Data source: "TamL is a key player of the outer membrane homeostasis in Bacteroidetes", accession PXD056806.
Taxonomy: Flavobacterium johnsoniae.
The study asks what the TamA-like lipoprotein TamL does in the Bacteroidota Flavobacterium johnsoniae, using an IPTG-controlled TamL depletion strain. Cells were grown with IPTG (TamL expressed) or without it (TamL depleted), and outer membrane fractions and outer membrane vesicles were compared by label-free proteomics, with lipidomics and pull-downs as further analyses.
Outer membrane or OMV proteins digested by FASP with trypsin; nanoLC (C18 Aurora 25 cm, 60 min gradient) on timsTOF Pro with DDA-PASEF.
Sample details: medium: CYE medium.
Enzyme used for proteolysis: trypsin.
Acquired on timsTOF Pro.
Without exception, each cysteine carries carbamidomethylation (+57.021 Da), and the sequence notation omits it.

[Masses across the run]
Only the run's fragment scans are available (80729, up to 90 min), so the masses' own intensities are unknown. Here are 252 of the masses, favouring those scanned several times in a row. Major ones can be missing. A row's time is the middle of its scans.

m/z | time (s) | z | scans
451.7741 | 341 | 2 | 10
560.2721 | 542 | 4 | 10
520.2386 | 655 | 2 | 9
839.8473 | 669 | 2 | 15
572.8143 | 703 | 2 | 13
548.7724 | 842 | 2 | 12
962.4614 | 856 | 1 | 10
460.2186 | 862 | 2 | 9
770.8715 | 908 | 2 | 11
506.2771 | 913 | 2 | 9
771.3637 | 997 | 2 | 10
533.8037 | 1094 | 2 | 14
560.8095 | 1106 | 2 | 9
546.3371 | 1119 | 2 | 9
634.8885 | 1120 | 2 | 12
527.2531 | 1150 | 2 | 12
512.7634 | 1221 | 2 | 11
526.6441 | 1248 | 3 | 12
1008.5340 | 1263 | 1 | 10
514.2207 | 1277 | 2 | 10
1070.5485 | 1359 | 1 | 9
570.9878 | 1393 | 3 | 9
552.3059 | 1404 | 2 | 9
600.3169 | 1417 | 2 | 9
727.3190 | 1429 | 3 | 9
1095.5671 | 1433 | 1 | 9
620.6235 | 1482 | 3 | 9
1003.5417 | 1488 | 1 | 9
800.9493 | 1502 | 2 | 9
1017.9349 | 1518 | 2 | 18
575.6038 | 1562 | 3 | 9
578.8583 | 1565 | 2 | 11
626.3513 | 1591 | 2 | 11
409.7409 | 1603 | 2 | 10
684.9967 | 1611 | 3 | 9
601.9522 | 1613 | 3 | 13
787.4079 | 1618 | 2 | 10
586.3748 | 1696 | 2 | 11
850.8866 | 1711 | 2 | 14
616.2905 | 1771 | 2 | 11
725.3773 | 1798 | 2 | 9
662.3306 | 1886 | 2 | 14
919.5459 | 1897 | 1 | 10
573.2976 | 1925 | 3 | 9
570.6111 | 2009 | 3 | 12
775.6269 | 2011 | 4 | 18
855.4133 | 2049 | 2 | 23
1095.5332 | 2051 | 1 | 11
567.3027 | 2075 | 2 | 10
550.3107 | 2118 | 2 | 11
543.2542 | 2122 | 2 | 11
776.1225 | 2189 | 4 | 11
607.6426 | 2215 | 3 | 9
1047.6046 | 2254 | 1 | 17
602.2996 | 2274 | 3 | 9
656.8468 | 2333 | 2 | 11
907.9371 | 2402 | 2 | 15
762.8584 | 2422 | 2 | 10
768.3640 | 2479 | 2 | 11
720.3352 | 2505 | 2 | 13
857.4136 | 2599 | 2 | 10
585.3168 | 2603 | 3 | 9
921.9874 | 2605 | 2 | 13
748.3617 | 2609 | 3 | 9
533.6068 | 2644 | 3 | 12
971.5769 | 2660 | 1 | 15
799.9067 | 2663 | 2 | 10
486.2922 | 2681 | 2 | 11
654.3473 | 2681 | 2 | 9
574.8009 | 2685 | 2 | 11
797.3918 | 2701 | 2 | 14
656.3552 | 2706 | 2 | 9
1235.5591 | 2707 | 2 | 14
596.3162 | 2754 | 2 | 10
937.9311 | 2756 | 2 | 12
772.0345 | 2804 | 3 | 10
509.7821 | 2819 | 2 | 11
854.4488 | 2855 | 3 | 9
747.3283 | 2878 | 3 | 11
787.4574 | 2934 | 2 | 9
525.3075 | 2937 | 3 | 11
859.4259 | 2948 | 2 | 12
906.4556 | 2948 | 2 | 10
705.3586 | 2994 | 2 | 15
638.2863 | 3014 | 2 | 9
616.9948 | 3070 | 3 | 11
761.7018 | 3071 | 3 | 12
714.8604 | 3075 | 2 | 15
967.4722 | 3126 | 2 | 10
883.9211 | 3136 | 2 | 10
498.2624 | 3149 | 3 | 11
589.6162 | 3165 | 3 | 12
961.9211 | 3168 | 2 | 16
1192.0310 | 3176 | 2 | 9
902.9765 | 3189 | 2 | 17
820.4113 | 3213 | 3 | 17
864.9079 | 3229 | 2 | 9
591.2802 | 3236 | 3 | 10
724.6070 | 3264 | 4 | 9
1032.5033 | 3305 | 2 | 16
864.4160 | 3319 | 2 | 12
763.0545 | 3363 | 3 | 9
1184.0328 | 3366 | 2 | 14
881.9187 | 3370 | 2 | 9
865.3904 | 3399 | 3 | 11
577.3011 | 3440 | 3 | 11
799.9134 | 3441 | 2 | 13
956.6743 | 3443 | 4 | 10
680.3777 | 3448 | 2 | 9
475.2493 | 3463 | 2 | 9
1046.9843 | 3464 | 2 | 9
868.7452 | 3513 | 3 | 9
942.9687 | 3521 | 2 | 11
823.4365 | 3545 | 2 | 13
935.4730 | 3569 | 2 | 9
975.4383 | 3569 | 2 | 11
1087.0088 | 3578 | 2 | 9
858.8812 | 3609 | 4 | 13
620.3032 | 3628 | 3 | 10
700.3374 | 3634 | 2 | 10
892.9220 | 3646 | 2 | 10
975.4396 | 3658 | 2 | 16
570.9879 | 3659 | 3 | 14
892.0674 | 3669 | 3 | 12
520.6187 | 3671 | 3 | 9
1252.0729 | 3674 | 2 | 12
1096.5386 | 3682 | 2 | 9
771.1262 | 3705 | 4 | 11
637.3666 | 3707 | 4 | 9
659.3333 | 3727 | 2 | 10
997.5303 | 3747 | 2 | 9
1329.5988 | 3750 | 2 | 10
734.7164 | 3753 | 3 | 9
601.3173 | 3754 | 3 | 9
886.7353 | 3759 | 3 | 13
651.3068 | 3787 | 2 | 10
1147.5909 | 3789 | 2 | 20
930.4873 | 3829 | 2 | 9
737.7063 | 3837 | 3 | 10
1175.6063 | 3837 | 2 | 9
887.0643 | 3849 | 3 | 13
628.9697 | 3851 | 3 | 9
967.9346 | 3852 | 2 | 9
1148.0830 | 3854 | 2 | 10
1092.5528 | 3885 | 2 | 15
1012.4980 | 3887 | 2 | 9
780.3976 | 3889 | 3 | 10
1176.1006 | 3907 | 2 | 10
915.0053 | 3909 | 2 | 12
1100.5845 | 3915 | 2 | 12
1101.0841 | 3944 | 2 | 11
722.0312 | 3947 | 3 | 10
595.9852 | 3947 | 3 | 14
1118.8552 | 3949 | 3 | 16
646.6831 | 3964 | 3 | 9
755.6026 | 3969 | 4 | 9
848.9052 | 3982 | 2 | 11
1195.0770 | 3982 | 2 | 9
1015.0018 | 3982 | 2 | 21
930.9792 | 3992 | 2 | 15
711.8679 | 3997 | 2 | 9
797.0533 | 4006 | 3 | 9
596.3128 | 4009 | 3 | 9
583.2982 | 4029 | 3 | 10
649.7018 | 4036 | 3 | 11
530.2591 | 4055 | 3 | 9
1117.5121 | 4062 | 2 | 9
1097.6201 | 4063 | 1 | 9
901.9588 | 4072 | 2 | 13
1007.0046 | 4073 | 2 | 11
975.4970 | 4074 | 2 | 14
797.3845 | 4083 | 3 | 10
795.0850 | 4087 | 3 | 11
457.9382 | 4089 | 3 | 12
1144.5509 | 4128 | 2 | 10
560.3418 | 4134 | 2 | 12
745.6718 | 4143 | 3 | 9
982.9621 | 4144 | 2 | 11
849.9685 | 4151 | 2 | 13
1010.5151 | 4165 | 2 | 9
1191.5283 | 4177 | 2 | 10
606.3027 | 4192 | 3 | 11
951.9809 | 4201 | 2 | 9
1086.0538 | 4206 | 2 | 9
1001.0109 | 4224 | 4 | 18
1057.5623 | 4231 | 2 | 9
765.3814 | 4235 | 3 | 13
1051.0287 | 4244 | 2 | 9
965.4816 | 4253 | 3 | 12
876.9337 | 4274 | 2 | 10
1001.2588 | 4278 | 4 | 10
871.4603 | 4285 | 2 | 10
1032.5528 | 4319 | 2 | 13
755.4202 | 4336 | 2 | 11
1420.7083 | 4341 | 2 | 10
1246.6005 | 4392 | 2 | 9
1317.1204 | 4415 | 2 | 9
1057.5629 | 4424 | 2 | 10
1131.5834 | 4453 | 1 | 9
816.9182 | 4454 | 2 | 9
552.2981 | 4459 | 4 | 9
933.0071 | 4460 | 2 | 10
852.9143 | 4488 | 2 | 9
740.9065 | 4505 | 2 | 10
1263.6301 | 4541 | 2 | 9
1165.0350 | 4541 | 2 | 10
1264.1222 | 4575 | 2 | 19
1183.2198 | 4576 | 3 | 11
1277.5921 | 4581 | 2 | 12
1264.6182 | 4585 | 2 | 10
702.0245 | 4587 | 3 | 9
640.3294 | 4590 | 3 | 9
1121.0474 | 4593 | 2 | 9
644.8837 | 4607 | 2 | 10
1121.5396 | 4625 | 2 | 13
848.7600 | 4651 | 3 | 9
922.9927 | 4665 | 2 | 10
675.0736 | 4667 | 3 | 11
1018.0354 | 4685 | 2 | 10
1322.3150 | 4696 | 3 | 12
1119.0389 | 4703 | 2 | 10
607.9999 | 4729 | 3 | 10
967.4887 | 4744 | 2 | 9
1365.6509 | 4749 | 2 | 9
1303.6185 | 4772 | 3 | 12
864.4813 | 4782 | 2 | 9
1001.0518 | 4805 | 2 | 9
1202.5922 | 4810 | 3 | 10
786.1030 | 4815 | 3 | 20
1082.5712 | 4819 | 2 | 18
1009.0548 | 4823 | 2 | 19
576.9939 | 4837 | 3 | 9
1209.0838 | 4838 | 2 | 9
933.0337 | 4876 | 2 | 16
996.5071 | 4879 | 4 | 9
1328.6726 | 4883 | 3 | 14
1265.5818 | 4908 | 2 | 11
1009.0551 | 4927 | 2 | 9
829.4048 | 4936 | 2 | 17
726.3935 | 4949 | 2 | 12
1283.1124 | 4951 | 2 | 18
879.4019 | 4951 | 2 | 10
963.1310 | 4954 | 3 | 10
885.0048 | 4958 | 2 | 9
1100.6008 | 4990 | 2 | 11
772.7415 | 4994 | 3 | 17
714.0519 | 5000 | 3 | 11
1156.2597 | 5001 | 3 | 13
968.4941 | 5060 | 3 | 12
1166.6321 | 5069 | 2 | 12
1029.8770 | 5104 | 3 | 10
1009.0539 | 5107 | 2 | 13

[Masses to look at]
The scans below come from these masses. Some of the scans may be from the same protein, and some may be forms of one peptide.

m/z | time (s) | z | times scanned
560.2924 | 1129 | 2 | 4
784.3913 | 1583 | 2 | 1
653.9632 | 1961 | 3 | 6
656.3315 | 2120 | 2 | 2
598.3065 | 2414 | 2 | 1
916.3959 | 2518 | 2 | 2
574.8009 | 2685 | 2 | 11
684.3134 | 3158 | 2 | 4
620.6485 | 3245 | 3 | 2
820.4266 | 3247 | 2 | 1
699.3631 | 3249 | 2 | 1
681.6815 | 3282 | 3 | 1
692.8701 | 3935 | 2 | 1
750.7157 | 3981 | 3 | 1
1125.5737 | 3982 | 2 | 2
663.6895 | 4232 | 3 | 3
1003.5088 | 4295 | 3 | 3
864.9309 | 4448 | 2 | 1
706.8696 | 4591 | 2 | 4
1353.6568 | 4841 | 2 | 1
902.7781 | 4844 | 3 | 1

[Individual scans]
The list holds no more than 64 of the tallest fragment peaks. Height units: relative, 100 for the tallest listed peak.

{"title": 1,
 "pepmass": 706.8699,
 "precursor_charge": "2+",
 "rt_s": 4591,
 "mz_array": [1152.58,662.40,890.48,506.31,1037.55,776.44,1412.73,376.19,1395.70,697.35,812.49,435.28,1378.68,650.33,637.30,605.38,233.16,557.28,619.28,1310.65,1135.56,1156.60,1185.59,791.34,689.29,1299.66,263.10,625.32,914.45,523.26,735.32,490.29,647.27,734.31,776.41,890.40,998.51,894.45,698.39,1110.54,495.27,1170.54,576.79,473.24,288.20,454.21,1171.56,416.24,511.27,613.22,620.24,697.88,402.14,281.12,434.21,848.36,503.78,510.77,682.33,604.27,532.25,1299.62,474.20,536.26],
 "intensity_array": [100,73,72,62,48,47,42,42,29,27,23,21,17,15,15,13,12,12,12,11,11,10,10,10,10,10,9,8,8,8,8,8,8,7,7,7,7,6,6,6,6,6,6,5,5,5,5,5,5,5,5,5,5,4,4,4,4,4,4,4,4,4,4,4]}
Putative IDs:
1) LFDFNNGVAFIR - near certain, 99%
Fragment annotation: y10 1152.58 | y6 662.40 | y8 890.48 | y4 506.31 | y9 1037.55 | y7 776.44 | parent 1412.73 | b3 376.19 | y3 435.28 | y11^2+ 650.33 | b5 637.30 | y5 605.38 | a2 233.16 | y10-NH3 1135.56 | b7-NH3 791.34 | y11 1299.66 | int FD 263.10 | b4 523.26 | b6-NH3 734.31 | b8-NH3 890.40 | y10^2+ 576.79 | y2 288.20 | y9-NH3^2+ isotope 511.27 | y9-NH3^2+ 510.77

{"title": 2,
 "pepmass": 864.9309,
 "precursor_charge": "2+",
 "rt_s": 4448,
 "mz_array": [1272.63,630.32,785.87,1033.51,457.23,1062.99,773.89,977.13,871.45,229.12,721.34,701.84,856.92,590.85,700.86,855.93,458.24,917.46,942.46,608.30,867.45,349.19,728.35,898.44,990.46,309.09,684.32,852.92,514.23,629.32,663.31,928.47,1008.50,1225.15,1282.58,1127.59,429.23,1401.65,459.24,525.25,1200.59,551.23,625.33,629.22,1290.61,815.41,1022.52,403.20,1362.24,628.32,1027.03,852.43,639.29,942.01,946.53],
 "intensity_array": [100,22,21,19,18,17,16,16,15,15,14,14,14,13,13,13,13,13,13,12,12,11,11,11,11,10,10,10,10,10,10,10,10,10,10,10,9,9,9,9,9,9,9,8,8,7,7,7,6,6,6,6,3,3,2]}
Putative IDs:
1) EVVEPAYAEIGNYFK - very likely, 90%
Fragment annotation: b12 1272.63 | b4 457.23 | b2 229.12 | parent-H2O^2+ 855.93 | y12 1401.65 | b6 625.33 | int PAYA 403.20 | y7-H2O 852.43

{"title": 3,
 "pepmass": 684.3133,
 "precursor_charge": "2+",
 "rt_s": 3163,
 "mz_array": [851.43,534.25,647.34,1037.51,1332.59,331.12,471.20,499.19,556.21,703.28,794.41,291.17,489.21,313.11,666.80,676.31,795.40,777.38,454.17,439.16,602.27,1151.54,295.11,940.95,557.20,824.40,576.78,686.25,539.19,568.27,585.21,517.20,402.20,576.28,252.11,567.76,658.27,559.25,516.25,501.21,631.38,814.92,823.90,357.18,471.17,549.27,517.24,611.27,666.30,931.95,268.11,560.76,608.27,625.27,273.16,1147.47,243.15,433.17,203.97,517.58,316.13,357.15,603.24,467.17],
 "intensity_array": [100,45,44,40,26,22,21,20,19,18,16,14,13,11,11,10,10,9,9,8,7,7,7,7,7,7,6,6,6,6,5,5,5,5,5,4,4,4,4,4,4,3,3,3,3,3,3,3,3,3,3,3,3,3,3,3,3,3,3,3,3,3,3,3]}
Putative IDs:
1) ESNWGFINESGK - near certain, 99%
Fragment annotation: y8 851.43 | y5 534.25 | y6 647.34 | y9 1037.51 | b3 331.12 | b4-H2O 499.19 | b5-H2O 556.21 | b6-H2O 703.28 | y7 794.41 | y3 291.17 | b3-H2O 313.11 | y7-NH3 777.38 | y10 1151.54 | b5-NH3 557.20 | y10^2+ isotope 576.78 | b4 517.20 | y4-H2O 402.20 | y10^2+ 576.28 | y10-NH3^2+ 567.76 | y5-H2O 516.25 | int INE 357.18 | y11-NH3^2+ 611.27 | y3-H2O 273.16 | b10-NH3 1147.47

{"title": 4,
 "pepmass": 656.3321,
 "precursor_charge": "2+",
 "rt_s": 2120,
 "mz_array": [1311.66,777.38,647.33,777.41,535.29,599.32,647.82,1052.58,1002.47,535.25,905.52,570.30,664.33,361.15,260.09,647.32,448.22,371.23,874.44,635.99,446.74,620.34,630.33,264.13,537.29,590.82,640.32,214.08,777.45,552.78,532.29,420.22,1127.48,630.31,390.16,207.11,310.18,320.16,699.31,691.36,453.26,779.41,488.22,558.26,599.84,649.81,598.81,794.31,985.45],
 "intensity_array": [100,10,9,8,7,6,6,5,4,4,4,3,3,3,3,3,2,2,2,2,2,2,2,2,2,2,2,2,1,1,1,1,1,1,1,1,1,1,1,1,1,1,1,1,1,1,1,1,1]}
Putative IDs:
1) DGSFKIEPQYK - near certain, 99%
Fragment annotation: parent 1311.66 | b7 777.38 | parent-H2O^2+ 647.33 | y6 777.41 | y4 535.29 | parent-NH3^2+ 647.82 | y8 1052.58 | b5 535.25 | y7 905.52 | y9^2+ 570.30 | y5 664.33 | b3 260.09 | int KIE 371.23 | b6-H2O 630.33 | y2 310.18 | y7^2+ 453.26 | y10^2+ 598.81 | b9-NH3 985.45

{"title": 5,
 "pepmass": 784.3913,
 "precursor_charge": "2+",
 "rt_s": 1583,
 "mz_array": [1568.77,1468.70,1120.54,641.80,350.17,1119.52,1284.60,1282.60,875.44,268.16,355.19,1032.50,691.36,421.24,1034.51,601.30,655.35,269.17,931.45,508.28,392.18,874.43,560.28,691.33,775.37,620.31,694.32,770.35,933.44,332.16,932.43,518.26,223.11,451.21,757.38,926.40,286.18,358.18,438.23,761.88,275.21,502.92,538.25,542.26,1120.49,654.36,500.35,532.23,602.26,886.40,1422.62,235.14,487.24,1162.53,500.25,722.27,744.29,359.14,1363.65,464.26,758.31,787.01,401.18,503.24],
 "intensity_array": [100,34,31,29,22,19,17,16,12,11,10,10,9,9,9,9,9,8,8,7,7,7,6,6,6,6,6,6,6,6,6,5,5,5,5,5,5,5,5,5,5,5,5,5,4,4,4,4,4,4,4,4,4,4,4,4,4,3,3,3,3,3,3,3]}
Putative IDs: unidentified

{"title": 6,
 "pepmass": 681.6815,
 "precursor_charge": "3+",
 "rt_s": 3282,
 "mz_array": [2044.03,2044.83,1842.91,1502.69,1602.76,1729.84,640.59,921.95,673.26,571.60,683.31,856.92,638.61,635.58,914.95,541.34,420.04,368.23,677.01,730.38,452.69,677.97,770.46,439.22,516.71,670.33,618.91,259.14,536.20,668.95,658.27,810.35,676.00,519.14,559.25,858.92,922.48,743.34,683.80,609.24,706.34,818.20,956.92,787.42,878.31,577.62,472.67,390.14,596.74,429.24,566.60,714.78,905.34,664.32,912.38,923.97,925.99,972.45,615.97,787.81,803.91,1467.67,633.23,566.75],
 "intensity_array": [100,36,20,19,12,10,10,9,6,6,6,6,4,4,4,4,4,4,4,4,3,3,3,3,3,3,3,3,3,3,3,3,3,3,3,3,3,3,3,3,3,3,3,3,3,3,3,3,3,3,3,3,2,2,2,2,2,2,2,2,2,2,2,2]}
Putative IDs:
1) SLLQVMKDNNDKAFYEK - very likely, 90%
Fragment annotation: y15 1842.91 | y12 1502.69 | y14 1729.84 | y15^2+ 921.95 | y14-NH3^2+ 856.92 | b5 541.34 | y3 439.22 | parent-NH3^3+ 676.00 | y12-NH3^2+ 743.34

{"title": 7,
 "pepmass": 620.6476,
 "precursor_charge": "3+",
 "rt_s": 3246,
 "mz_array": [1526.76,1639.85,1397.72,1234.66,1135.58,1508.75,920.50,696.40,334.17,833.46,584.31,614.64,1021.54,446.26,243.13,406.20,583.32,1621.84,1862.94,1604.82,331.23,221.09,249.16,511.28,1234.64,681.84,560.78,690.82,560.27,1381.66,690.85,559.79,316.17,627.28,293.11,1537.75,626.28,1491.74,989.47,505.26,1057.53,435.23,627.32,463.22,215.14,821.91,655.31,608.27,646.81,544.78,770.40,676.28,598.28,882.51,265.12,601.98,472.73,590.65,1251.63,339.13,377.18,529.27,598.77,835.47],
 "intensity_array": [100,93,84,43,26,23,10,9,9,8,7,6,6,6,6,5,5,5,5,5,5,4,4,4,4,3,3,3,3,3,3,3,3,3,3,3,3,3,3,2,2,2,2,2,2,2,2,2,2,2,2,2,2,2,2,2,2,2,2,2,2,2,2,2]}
Putative IDs:
1) GYLEYVNTSHIHDLAK - near certain, 99%
Fragment annotation: y13 1526.76 | y14 1639.85 | y12 1397.72 | y11 1234.66 | y10 1135.58 | y13-H2O 1508.75 | y8 920.50 | y6 696.40 | b3 334.17 | y7 833.46 | parent-H2O^3+ 614.64 | y9 1021.54 | y4 446.26 | int YLE 406.20 | y5 583.32 | y14-H2O 1621.84 | y3 331.23 | b2 221.09 | y9^2+ 511.28 | y12-NH3^2+ 690.85 | y10-NH3^2+ 559.79 | b3-H2O 316.17 | b5 626.28 | int LEYV 505.26 | a4 435.23 | b4 463.22 | b5-H2O 608.27

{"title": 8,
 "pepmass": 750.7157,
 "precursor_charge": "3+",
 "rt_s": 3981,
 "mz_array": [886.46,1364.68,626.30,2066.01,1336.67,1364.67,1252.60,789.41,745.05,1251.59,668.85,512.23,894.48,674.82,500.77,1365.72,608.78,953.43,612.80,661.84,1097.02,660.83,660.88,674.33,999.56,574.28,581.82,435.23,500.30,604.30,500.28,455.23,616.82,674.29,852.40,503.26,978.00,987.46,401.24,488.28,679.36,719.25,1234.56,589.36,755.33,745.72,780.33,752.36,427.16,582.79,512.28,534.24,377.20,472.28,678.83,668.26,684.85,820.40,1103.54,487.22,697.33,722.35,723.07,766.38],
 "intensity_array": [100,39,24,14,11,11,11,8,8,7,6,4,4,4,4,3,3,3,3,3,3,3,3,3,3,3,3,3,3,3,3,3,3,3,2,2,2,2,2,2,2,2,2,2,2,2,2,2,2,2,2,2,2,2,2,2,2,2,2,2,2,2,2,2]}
Putative IDs:
1) ALDSLHLGSQDNLPSDVLNNK - very likely, 90%
Fragment annotation: y8 886.46 | b13 1364.68 | b12^2+ 626.30 | y19 2066.01 | b12 isotope 1252.60 | y7 789.41 | parent-NH3^3+ 745.05 | b12 1251.59 | b9 894.48 | b13-NH3^2+ 674.33 | y9 999.56 | y8-NH3^2+ 435.23 | b5 500.28 | y4 488.28 | b12-NH3 1234.56 | y13^2+ 722.35 | b15-NH3^2+ 766.38

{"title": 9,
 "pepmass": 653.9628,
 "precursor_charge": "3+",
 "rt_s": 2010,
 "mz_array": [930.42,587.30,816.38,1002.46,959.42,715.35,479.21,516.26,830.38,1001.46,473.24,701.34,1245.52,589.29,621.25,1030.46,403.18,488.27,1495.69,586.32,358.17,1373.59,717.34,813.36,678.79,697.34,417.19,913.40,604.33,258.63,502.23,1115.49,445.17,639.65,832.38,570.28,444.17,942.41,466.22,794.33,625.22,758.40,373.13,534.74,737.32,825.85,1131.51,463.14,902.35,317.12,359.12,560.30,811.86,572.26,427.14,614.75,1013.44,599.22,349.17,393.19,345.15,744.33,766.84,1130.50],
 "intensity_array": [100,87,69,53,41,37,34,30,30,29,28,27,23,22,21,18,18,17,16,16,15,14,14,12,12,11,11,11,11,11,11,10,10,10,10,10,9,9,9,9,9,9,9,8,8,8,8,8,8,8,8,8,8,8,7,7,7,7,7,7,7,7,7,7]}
Putative IDs:
1) KNCLAQDEANDDLYYK - near certain, 99%
Fragment annotation: y7 930.42 | b5 587.30 | y6 816.38 | a9 1002.46 | b8 959.42 | b6 715.35 | b4 516.26 | b7 830.38 | y8 1001.46 | y3 473.24 | y5 701.34 | y10 1245.52 | b9 1030.46 | b3 403.18 | a4 488.27 | y4 586.32 | y11 1373.59 | b7-NH3 813.36 | b12-H2O^2+ 678.79 | b6-H2O 697.34 | y7-NH3 913.40 | b4^2+ 258.63 | b5-NH3 570.28 | b8-NH3 942.41 | b14^2+ 825.85 | y9 isotope 1131.51 | y10-NH3^2+ 614.75 | b9-NH3 1013.44 | b6-H2O^2+ 349.17 | b13^2+ 744.33 | y9 1130.50

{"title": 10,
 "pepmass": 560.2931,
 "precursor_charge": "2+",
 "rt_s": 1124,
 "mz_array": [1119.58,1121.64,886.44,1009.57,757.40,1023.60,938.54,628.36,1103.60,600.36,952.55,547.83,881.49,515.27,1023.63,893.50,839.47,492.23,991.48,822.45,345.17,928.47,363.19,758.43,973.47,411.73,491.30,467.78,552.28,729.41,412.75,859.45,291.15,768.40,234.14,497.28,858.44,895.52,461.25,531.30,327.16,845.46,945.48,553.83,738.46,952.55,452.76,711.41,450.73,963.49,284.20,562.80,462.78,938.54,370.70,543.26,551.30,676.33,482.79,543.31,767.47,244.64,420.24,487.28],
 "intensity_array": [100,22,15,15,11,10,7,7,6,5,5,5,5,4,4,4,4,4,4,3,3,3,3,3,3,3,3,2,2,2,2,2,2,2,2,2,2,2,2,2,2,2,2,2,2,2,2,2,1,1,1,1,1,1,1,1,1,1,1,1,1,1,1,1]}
Putative IDs:
1) RNPFIEESK - near certain, 99%
Fragment annotation: parent 1119.58 | b7 886.44 | b6 757.40 | b5 628.36 | a5 600.36 | b4 515.27 | y4 492.23 | y3 363.19 | b8 973.47 | a6 729.41 | a7 isotope 859.45 | y2 234.14 | a7 858.44 | y8-H2O 945.48 | y8 963.49 | parent-H2O^2+ 551.30 | a4 487.28

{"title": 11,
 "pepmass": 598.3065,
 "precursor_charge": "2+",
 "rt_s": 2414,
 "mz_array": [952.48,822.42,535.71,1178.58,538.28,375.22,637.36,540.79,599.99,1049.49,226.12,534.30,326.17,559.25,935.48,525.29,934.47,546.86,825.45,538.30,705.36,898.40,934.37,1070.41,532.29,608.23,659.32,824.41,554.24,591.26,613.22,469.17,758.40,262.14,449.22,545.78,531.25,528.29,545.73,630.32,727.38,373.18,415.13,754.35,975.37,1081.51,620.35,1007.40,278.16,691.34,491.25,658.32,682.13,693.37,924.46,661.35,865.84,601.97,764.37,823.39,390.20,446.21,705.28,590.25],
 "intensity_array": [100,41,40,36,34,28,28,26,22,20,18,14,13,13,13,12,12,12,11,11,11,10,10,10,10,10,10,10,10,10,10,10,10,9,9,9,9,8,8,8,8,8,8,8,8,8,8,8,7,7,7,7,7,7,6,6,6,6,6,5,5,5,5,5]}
Putative IDs:
1) DKEWVYIDK - near certain, 99%
Fragment annotation: y7 952.48 | y4 538.28 | y3 375.22 | y5 637.36 | y8^2+ 540.79 | b8 1049.49 | b2-H2O 226.12 | b4 559.25 | b7 934.47 | y2 262.14 | int WVY 449.22 | a5 630.32 | b3 373.18 | int VYID 491.25 | b5 658.32

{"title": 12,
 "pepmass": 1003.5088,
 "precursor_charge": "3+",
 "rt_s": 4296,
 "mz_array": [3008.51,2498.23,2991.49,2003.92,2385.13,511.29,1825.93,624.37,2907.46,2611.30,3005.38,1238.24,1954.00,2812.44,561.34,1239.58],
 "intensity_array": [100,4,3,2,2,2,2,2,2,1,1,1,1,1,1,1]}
Putative IDs:
1) TPAQLISDNDKPLAYGYVDDRDILMGK - very likely, 90%
Fragment annotation: parent 3008.51 | y22 2498.23 | y21 2385.13 | b5 511.29 | y16 1825.93 | b6 624.37 | y26 2907.46 | y23 2611.30 | y17 1954.00 | y5 561.34

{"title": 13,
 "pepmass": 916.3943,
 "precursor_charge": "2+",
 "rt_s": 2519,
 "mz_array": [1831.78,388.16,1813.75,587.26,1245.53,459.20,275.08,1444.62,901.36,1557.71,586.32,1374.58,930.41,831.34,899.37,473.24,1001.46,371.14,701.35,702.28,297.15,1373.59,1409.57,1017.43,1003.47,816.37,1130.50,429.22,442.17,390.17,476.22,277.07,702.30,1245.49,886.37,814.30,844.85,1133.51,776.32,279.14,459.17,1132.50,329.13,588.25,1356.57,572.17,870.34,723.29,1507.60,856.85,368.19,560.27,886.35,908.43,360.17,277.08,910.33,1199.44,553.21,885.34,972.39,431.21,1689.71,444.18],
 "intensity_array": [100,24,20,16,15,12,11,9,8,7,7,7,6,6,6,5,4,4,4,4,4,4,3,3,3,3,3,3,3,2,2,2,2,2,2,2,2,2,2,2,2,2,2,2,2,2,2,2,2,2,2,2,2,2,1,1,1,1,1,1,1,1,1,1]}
Compared with scan 9, this peptide measures about 128.09 Da lighter. The peaks in common include that scan's y4, y5, y6, y7, y8, y9, y10 and y11. Shifted by that mass: scan 9's b3 to 275.08 (b2 here), b4 to 388.16 (b3 here), b5 to 459.20 (b4 here), b6 to 587.26 (b5 here), b7 to 702.28 (b6 here).
Putative IDs:
1) NCLAQDEANDDLYYK - near certain, 99%
Fragment annotation: parent 1831.78 | b3 388.16 | b5 587.26 | y10 1245.53 | b4 459.20 | b2 275.08 | y12 1444.62 | y13 1557.71 | y4 586.32 | y7 930.41 | b7 831.34 | y3 473.24 | y8 1001.46 | b3-NH3 371.14 | y5 701.35 | b6 702.28 | y11 1373.59 | y6 816.37 | y9 1130.50 | b4-NH3 442.17 | b7-NH3 814.30 | y11-NH3 1356.57 | b8-NH3 isotope 886.35 | a3 360.17 | b8-NH3 885.34 | a4 431.21

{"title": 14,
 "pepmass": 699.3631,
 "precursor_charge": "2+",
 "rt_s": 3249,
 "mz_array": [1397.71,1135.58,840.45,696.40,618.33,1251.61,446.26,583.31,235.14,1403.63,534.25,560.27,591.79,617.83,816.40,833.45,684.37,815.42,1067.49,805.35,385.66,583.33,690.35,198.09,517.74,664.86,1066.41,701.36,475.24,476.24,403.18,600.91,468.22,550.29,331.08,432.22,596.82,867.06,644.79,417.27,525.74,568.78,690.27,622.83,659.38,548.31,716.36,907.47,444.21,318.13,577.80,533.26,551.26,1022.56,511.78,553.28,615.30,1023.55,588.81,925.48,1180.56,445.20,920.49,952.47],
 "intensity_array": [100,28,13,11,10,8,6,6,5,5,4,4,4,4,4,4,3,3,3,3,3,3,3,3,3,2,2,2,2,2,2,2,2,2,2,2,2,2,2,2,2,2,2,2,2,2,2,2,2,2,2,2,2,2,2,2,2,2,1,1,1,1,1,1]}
Relative to scan 7, the neutral mass is about 462.21 Da lighter. Recurring here: that scan's y4, y5, y6, y7, y8 and y10.
Putative IDs:
1) YVNTSHIHDLAK - near certain, 99%
Fragment annotation: parent 1397.71 | y10 1135.58 | y6 696.40 | b11 1251.61 | y4 446.26 | y5 583.31 | a2 235.14 | b9^2+ 534.25 | y11^2+ 617.83 | y7 833.45 | b9 1067.49 | parent-H2O^2+ 690.35 | int SHIH 475.24 | b8-NH3^2+ 468.22 | b9-NH3^2+ 525.74 | b10 1180.56 | y8 920.49 | b8 952.47

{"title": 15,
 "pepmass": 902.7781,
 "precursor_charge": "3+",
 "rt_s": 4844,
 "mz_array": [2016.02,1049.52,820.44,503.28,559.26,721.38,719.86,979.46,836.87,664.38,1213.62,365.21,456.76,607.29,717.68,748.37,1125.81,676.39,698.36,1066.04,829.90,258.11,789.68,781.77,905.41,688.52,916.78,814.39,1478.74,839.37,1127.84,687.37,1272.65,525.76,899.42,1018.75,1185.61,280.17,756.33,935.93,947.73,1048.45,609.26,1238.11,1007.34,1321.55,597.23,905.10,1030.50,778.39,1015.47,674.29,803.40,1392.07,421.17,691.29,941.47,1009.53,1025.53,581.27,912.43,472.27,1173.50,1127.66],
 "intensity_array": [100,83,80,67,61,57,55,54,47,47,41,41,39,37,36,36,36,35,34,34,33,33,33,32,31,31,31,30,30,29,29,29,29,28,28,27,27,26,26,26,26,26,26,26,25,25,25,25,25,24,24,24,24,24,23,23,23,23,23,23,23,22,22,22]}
Putative IDs:
1) EQYGVNPLFYGPQYTEVFAGLDAK - very likely, 90%
Fragment annotation: y18 2016.02 | y8 820.44 | y5 503.28 | b5-H2O 559.26 | y7 721.38 | y13^2+ 719.86 | y11 1213.62 | y14^2+ 748.37 | y15^2+ 829.90 | b2 258.11 | y14-NH3 1478.74 | b9-H2O 1030.50 | b6-NH3 674.29 | b3 421.17 | b6 691.29

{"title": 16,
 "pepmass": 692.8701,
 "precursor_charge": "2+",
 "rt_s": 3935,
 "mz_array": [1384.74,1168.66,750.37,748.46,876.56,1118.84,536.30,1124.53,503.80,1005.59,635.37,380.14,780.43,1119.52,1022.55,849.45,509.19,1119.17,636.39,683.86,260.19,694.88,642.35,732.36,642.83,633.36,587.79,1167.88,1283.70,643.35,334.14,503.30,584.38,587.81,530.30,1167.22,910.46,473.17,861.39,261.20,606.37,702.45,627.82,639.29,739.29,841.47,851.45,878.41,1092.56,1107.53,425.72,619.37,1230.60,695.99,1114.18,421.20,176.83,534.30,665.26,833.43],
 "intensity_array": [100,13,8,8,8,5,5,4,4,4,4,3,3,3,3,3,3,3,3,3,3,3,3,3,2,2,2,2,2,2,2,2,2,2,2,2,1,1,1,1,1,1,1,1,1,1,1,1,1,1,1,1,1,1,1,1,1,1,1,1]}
Putative IDs:
1) TDYEKLVFEIK - near certain, 99%
Fragment annotation: parent 1384.74 | y9 1168.66 | b6 750.37 | y6 748.46 | y7 876.56 | y4 536.30 | y8 1005.59 | y5 635.37 | b3 380.14 | b7 849.45 | b4 509.19 | parent-H2O^2+ 683.86 | y2 260.19 | y10^2+ 642.35 | b6-H2O 732.36 | y10 1283.70 | y8^2+ 503.30 | b9-H2O 1107.53

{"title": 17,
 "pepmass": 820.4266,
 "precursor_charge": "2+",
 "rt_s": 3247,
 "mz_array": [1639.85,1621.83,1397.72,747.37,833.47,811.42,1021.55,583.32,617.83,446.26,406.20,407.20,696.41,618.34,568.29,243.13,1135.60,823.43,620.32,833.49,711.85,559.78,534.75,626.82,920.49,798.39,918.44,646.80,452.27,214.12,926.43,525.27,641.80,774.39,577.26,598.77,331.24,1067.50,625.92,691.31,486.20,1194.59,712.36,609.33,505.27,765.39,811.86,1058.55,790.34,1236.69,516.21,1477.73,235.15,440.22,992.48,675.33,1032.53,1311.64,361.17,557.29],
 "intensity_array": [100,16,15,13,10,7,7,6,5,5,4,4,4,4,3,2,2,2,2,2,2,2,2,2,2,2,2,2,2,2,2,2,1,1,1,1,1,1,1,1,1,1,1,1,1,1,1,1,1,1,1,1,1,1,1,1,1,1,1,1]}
Against scan 7, this peptide measures about 220.08 Da lighter. Recurring here: scan 7's y4, y5, y6, y7, y8, y9, y10 and y12. Shifted by that mass: scan 7's b4 to 243.13 (b2 here), b5 to 406.20 (b3 here).
Putative IDs:
1) LEYVNTSHIHDLAK - near certain, 99%
Fragment annotation: parent 1639.85 | y12 1397.72 | b13^2+ 747.37 | y7 833.47 | parent-H2O^2+ 811.42 | y9 1021.55 | y5 583.32 | y11^2+ 617.83 | y4 446.26 | b3 406.20 | y6 696.41 | y10^2+ 568.29 | b2 243.13 | y10 1135.60 | b12^2+ 711.85 | y10-NH3^2+ 559.78 | y8 920.49 | b11-NH3^2+ 646.80 | b8-H2O 926.43 | y3 331.24 | b10 1194.59 | y11-NH3^2+ 609.33 | b4 505.27

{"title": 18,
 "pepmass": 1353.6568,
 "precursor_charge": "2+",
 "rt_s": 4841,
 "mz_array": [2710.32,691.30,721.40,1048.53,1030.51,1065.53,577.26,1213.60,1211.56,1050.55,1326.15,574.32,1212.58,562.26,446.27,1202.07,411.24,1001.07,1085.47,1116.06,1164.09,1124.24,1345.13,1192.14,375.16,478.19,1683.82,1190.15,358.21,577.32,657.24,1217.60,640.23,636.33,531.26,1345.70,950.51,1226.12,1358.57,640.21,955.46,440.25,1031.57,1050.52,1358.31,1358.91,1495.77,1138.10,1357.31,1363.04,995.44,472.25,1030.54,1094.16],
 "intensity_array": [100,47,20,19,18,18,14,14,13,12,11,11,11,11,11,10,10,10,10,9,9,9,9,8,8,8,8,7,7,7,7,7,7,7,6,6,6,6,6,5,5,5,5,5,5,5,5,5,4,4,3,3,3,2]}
The same neutral mass as scan 15, in a different charge state and at about the same time. Shared peaks include scan 15's b6, y7 and y11.
Putative IDs:
1) EQYGVNPLFYGPQYTEVFAGLDAK - very likely, 90%
Fragment annotation: b6 691.30 | y7 721.40 | b9 1048.53 | b9-H2O 1030.51 | y19^2+ 1065.53 | b5 577.26 | y11 1213.60 | b10 1211.56 | y10 1050.55 | y6 574.32 | y4 446.27 | parent-NH3^2+ 1345.13 | b4 478.19 | int PLF 358.21 | y14 1495.77

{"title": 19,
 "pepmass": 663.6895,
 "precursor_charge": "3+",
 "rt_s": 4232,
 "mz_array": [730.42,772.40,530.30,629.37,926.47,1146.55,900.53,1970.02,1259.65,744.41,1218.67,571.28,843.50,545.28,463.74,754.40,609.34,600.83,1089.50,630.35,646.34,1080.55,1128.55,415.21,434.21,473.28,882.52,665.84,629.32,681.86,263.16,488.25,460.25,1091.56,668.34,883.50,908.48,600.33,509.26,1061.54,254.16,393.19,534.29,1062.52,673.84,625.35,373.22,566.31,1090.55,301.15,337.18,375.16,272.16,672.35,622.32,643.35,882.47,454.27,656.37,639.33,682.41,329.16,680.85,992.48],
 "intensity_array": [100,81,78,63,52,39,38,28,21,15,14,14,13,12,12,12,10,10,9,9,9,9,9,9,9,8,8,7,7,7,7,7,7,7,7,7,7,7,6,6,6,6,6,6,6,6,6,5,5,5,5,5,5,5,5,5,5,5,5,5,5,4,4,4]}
Putative IDs:
1) EFRPLEPGYGLTVGNALR - near certain, 99%
Fragment annotation: y7 730.42 | b6 772.40 | y5 530.30 | y6 629.37 | b8 926.47 | b10 1146.55 | y9 900.53 | b11 1259.65 | y8 843.50 | b9^2+ 545.28 | b8^2+ 463.74 | b6-H2O 754.40 | y12^2+ 609.34 | y12-NH3^2+ 600.83 | b10-H2O 1128.55 | b3-H2O 415.21 | y4 473.28 | y9-H2O 882.52 | int PGYGL 488.25 | y9-NH3 883.50 | b8-H2O 908.48 | y12-H2O^2+ 600.33 | int RP 254.16 | y13^2+ 673.84 | b5-H2O 625.35 | int PGYG 375.16 | int GLT 272.16 | b5 643.35 | b12^2+ 680.85

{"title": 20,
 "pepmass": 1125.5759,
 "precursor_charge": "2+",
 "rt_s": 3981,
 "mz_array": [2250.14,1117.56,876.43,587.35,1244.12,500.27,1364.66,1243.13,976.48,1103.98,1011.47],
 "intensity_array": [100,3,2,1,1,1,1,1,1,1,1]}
Putative IDs:
1) ALDSLHLGSQDNLPSDVLNNK - toss-up, 60%
Fragment annotation: parent 2250.14 | y5 587.35 | b5 500.27 | b13 1364.66

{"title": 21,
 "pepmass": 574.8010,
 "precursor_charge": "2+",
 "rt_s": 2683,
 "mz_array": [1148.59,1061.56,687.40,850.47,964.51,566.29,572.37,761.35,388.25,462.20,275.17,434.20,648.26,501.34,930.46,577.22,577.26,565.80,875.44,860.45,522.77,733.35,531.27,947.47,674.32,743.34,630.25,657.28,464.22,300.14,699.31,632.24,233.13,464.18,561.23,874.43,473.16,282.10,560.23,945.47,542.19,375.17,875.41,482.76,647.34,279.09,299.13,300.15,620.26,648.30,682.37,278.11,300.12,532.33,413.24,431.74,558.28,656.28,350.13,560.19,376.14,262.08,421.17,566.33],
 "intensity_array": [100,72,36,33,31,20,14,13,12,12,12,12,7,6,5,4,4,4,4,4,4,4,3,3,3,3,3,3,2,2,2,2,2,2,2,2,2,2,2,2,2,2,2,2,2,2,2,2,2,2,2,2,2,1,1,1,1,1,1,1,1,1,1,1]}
Putative IDs:
1) SPNYDAIIAGK - near certain, 99%
Fragment annotation: parent 1148.59 | y10 1061.56 | y7 687.40 | y8 850.47 | y9 964.51 | parent-NH3^2+ 566.29 | y6 572.37 | b7 761.35 | y4 388.25 | b4 462.20 | y3 275.17 | a4 434.20 | b6 648.26 | y5 501.34 | b5 577.22 | parent-H2O^2+ 565.80 | y10-NH3^2+ 522.77 | a7 733.35 | y9-NH3 947.47 | int PNYDAI 674.32 | b7-H2O 743.34 | b6-H2O 630.25 | int PNYDA 561.23 | b8 874.43 | b3-NH3 282.10 | b9 945.47 | int PNY 375.17 | y9^2+ 482.76 | b3 299.13 | int DAI 300.15 | a6 620.26 | int DAII 413.24 | b5-NH3 560.19

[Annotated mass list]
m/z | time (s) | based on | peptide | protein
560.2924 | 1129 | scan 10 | RNPFIEESK | Quinol:cytochrome c oxidoreductase quinone-binding subunit 2 (A0A1M6RC66)
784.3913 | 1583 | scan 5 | not assigned | -
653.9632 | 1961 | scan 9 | KNCLAQDEANDDLYYK | Quinol:cytochrome c oxidoreductase quinone-binding subunit 2 (A0A1M6RC66)
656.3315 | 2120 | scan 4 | DGSFKIEPQYK | WG repeat-containing protein (A5FKY2)
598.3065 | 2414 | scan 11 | DKEWVYIDK | WG repeat-containing protein (A5FKY2)
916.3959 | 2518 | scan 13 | NCLAQDEANDDLYYK | Quinol:cytochrome c oxidoreductase quinone-binding subunit 2 (A0A1M6RC66)
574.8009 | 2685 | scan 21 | SPNYDAIIAGK | Quinol:cytochrome c oxidoreductase quinone-binding subunit 2 (A0A1M6RC66)
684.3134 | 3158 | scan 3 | ESNWGFINESGK | WG repeat-containing protein (A5FKY2)
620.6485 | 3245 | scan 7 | GYLEYVNTSHIHDLAK | Quinol:cytochrome c oxidoreductase quinone-binding subunit 2 (A0A1M6RC66)
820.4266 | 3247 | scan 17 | LEYVNTSHIHDLAK | Quinol:cytochrome c oxidoreductase quinone-binding subunit 2 (A0A1M6RC66)
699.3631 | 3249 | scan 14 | YVNTSHIHDLAK | Quinol:cytochrome c oxidoreductase quinone-binding subunit 2 (A0A1M6RC66)
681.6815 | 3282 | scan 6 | SLLQVMKDNNDKAFYEK | DUF2723 domain-containing protein (A0A1M6RAS5)
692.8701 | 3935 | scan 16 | TDYEKLVFEIK | rpoA
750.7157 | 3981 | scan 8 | ALDSLHLGSQDNLPSDVLNNK | DUF2723 domain-containing protein (A0A1M6RAS5)
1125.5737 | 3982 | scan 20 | ALDSLHLGSQDNLPSDVLNNK (uncertain) | DUF2723 domain-containing protein (A0A1M6RAS5), if the peptide is right
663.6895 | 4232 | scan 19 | EFRPLEPGYGLTVGNALR | rpoA
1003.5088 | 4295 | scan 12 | TPAQLISDNDKPLAYGYVDDRDILMGK | gldN
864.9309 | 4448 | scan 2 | EVVEPAYAEIGNYFK | WG repeat-containing protein (A5FKY2)
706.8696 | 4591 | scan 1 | LFDFNNGVAFIR | WG repeat-containing protein (A5FKY2)
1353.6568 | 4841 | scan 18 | EQYGVNPLFYGPQYTEVFAGLDAK | DUF2723 domain-containing protein (A0A1M6RAS5)
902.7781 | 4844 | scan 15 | EQYGVNPLFYGPQYTEVFAGLDAK | DUF2723 domain-containing protein (A0A1M6RAS5)

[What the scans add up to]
- Scans 1, 2, 3, 4 and 11: 5 peptides of WG repeat-containing protein (Fjoh_1108, A5FKY2). These scans cover residues 36-46, 95-103, 116-127, 175-189 and 299-310 of its 409 residues.
- Scans 6, 8, 15 and 18: 3 peptides of DUF2723 domain-containing protein (SAMN05444388_101302, A0A1M6RAS5). These scans cover residues 338-361, 549-569 and 1057-1073 of its 1093 residues. Scan 20 may belong here too.
- Scans 7, 9, 10, 13, 14, 17 and 21: 7 peptides of Quinol:cytochrome c oxidoreductase quinone-binding subunit 2 (SAMN05444388_101276, A0A1M6RC66). These scans cover residues 187-197, 226-241, 305-320 and 452-460 of its 464 residues.
- Scans 16 and 19: 2 peptides of DNA-directed RNA polymerase subunit alpha (rpoA, A0A1J7BX58). These scans cover residues 25-42 and 193-203 of its 330 residues.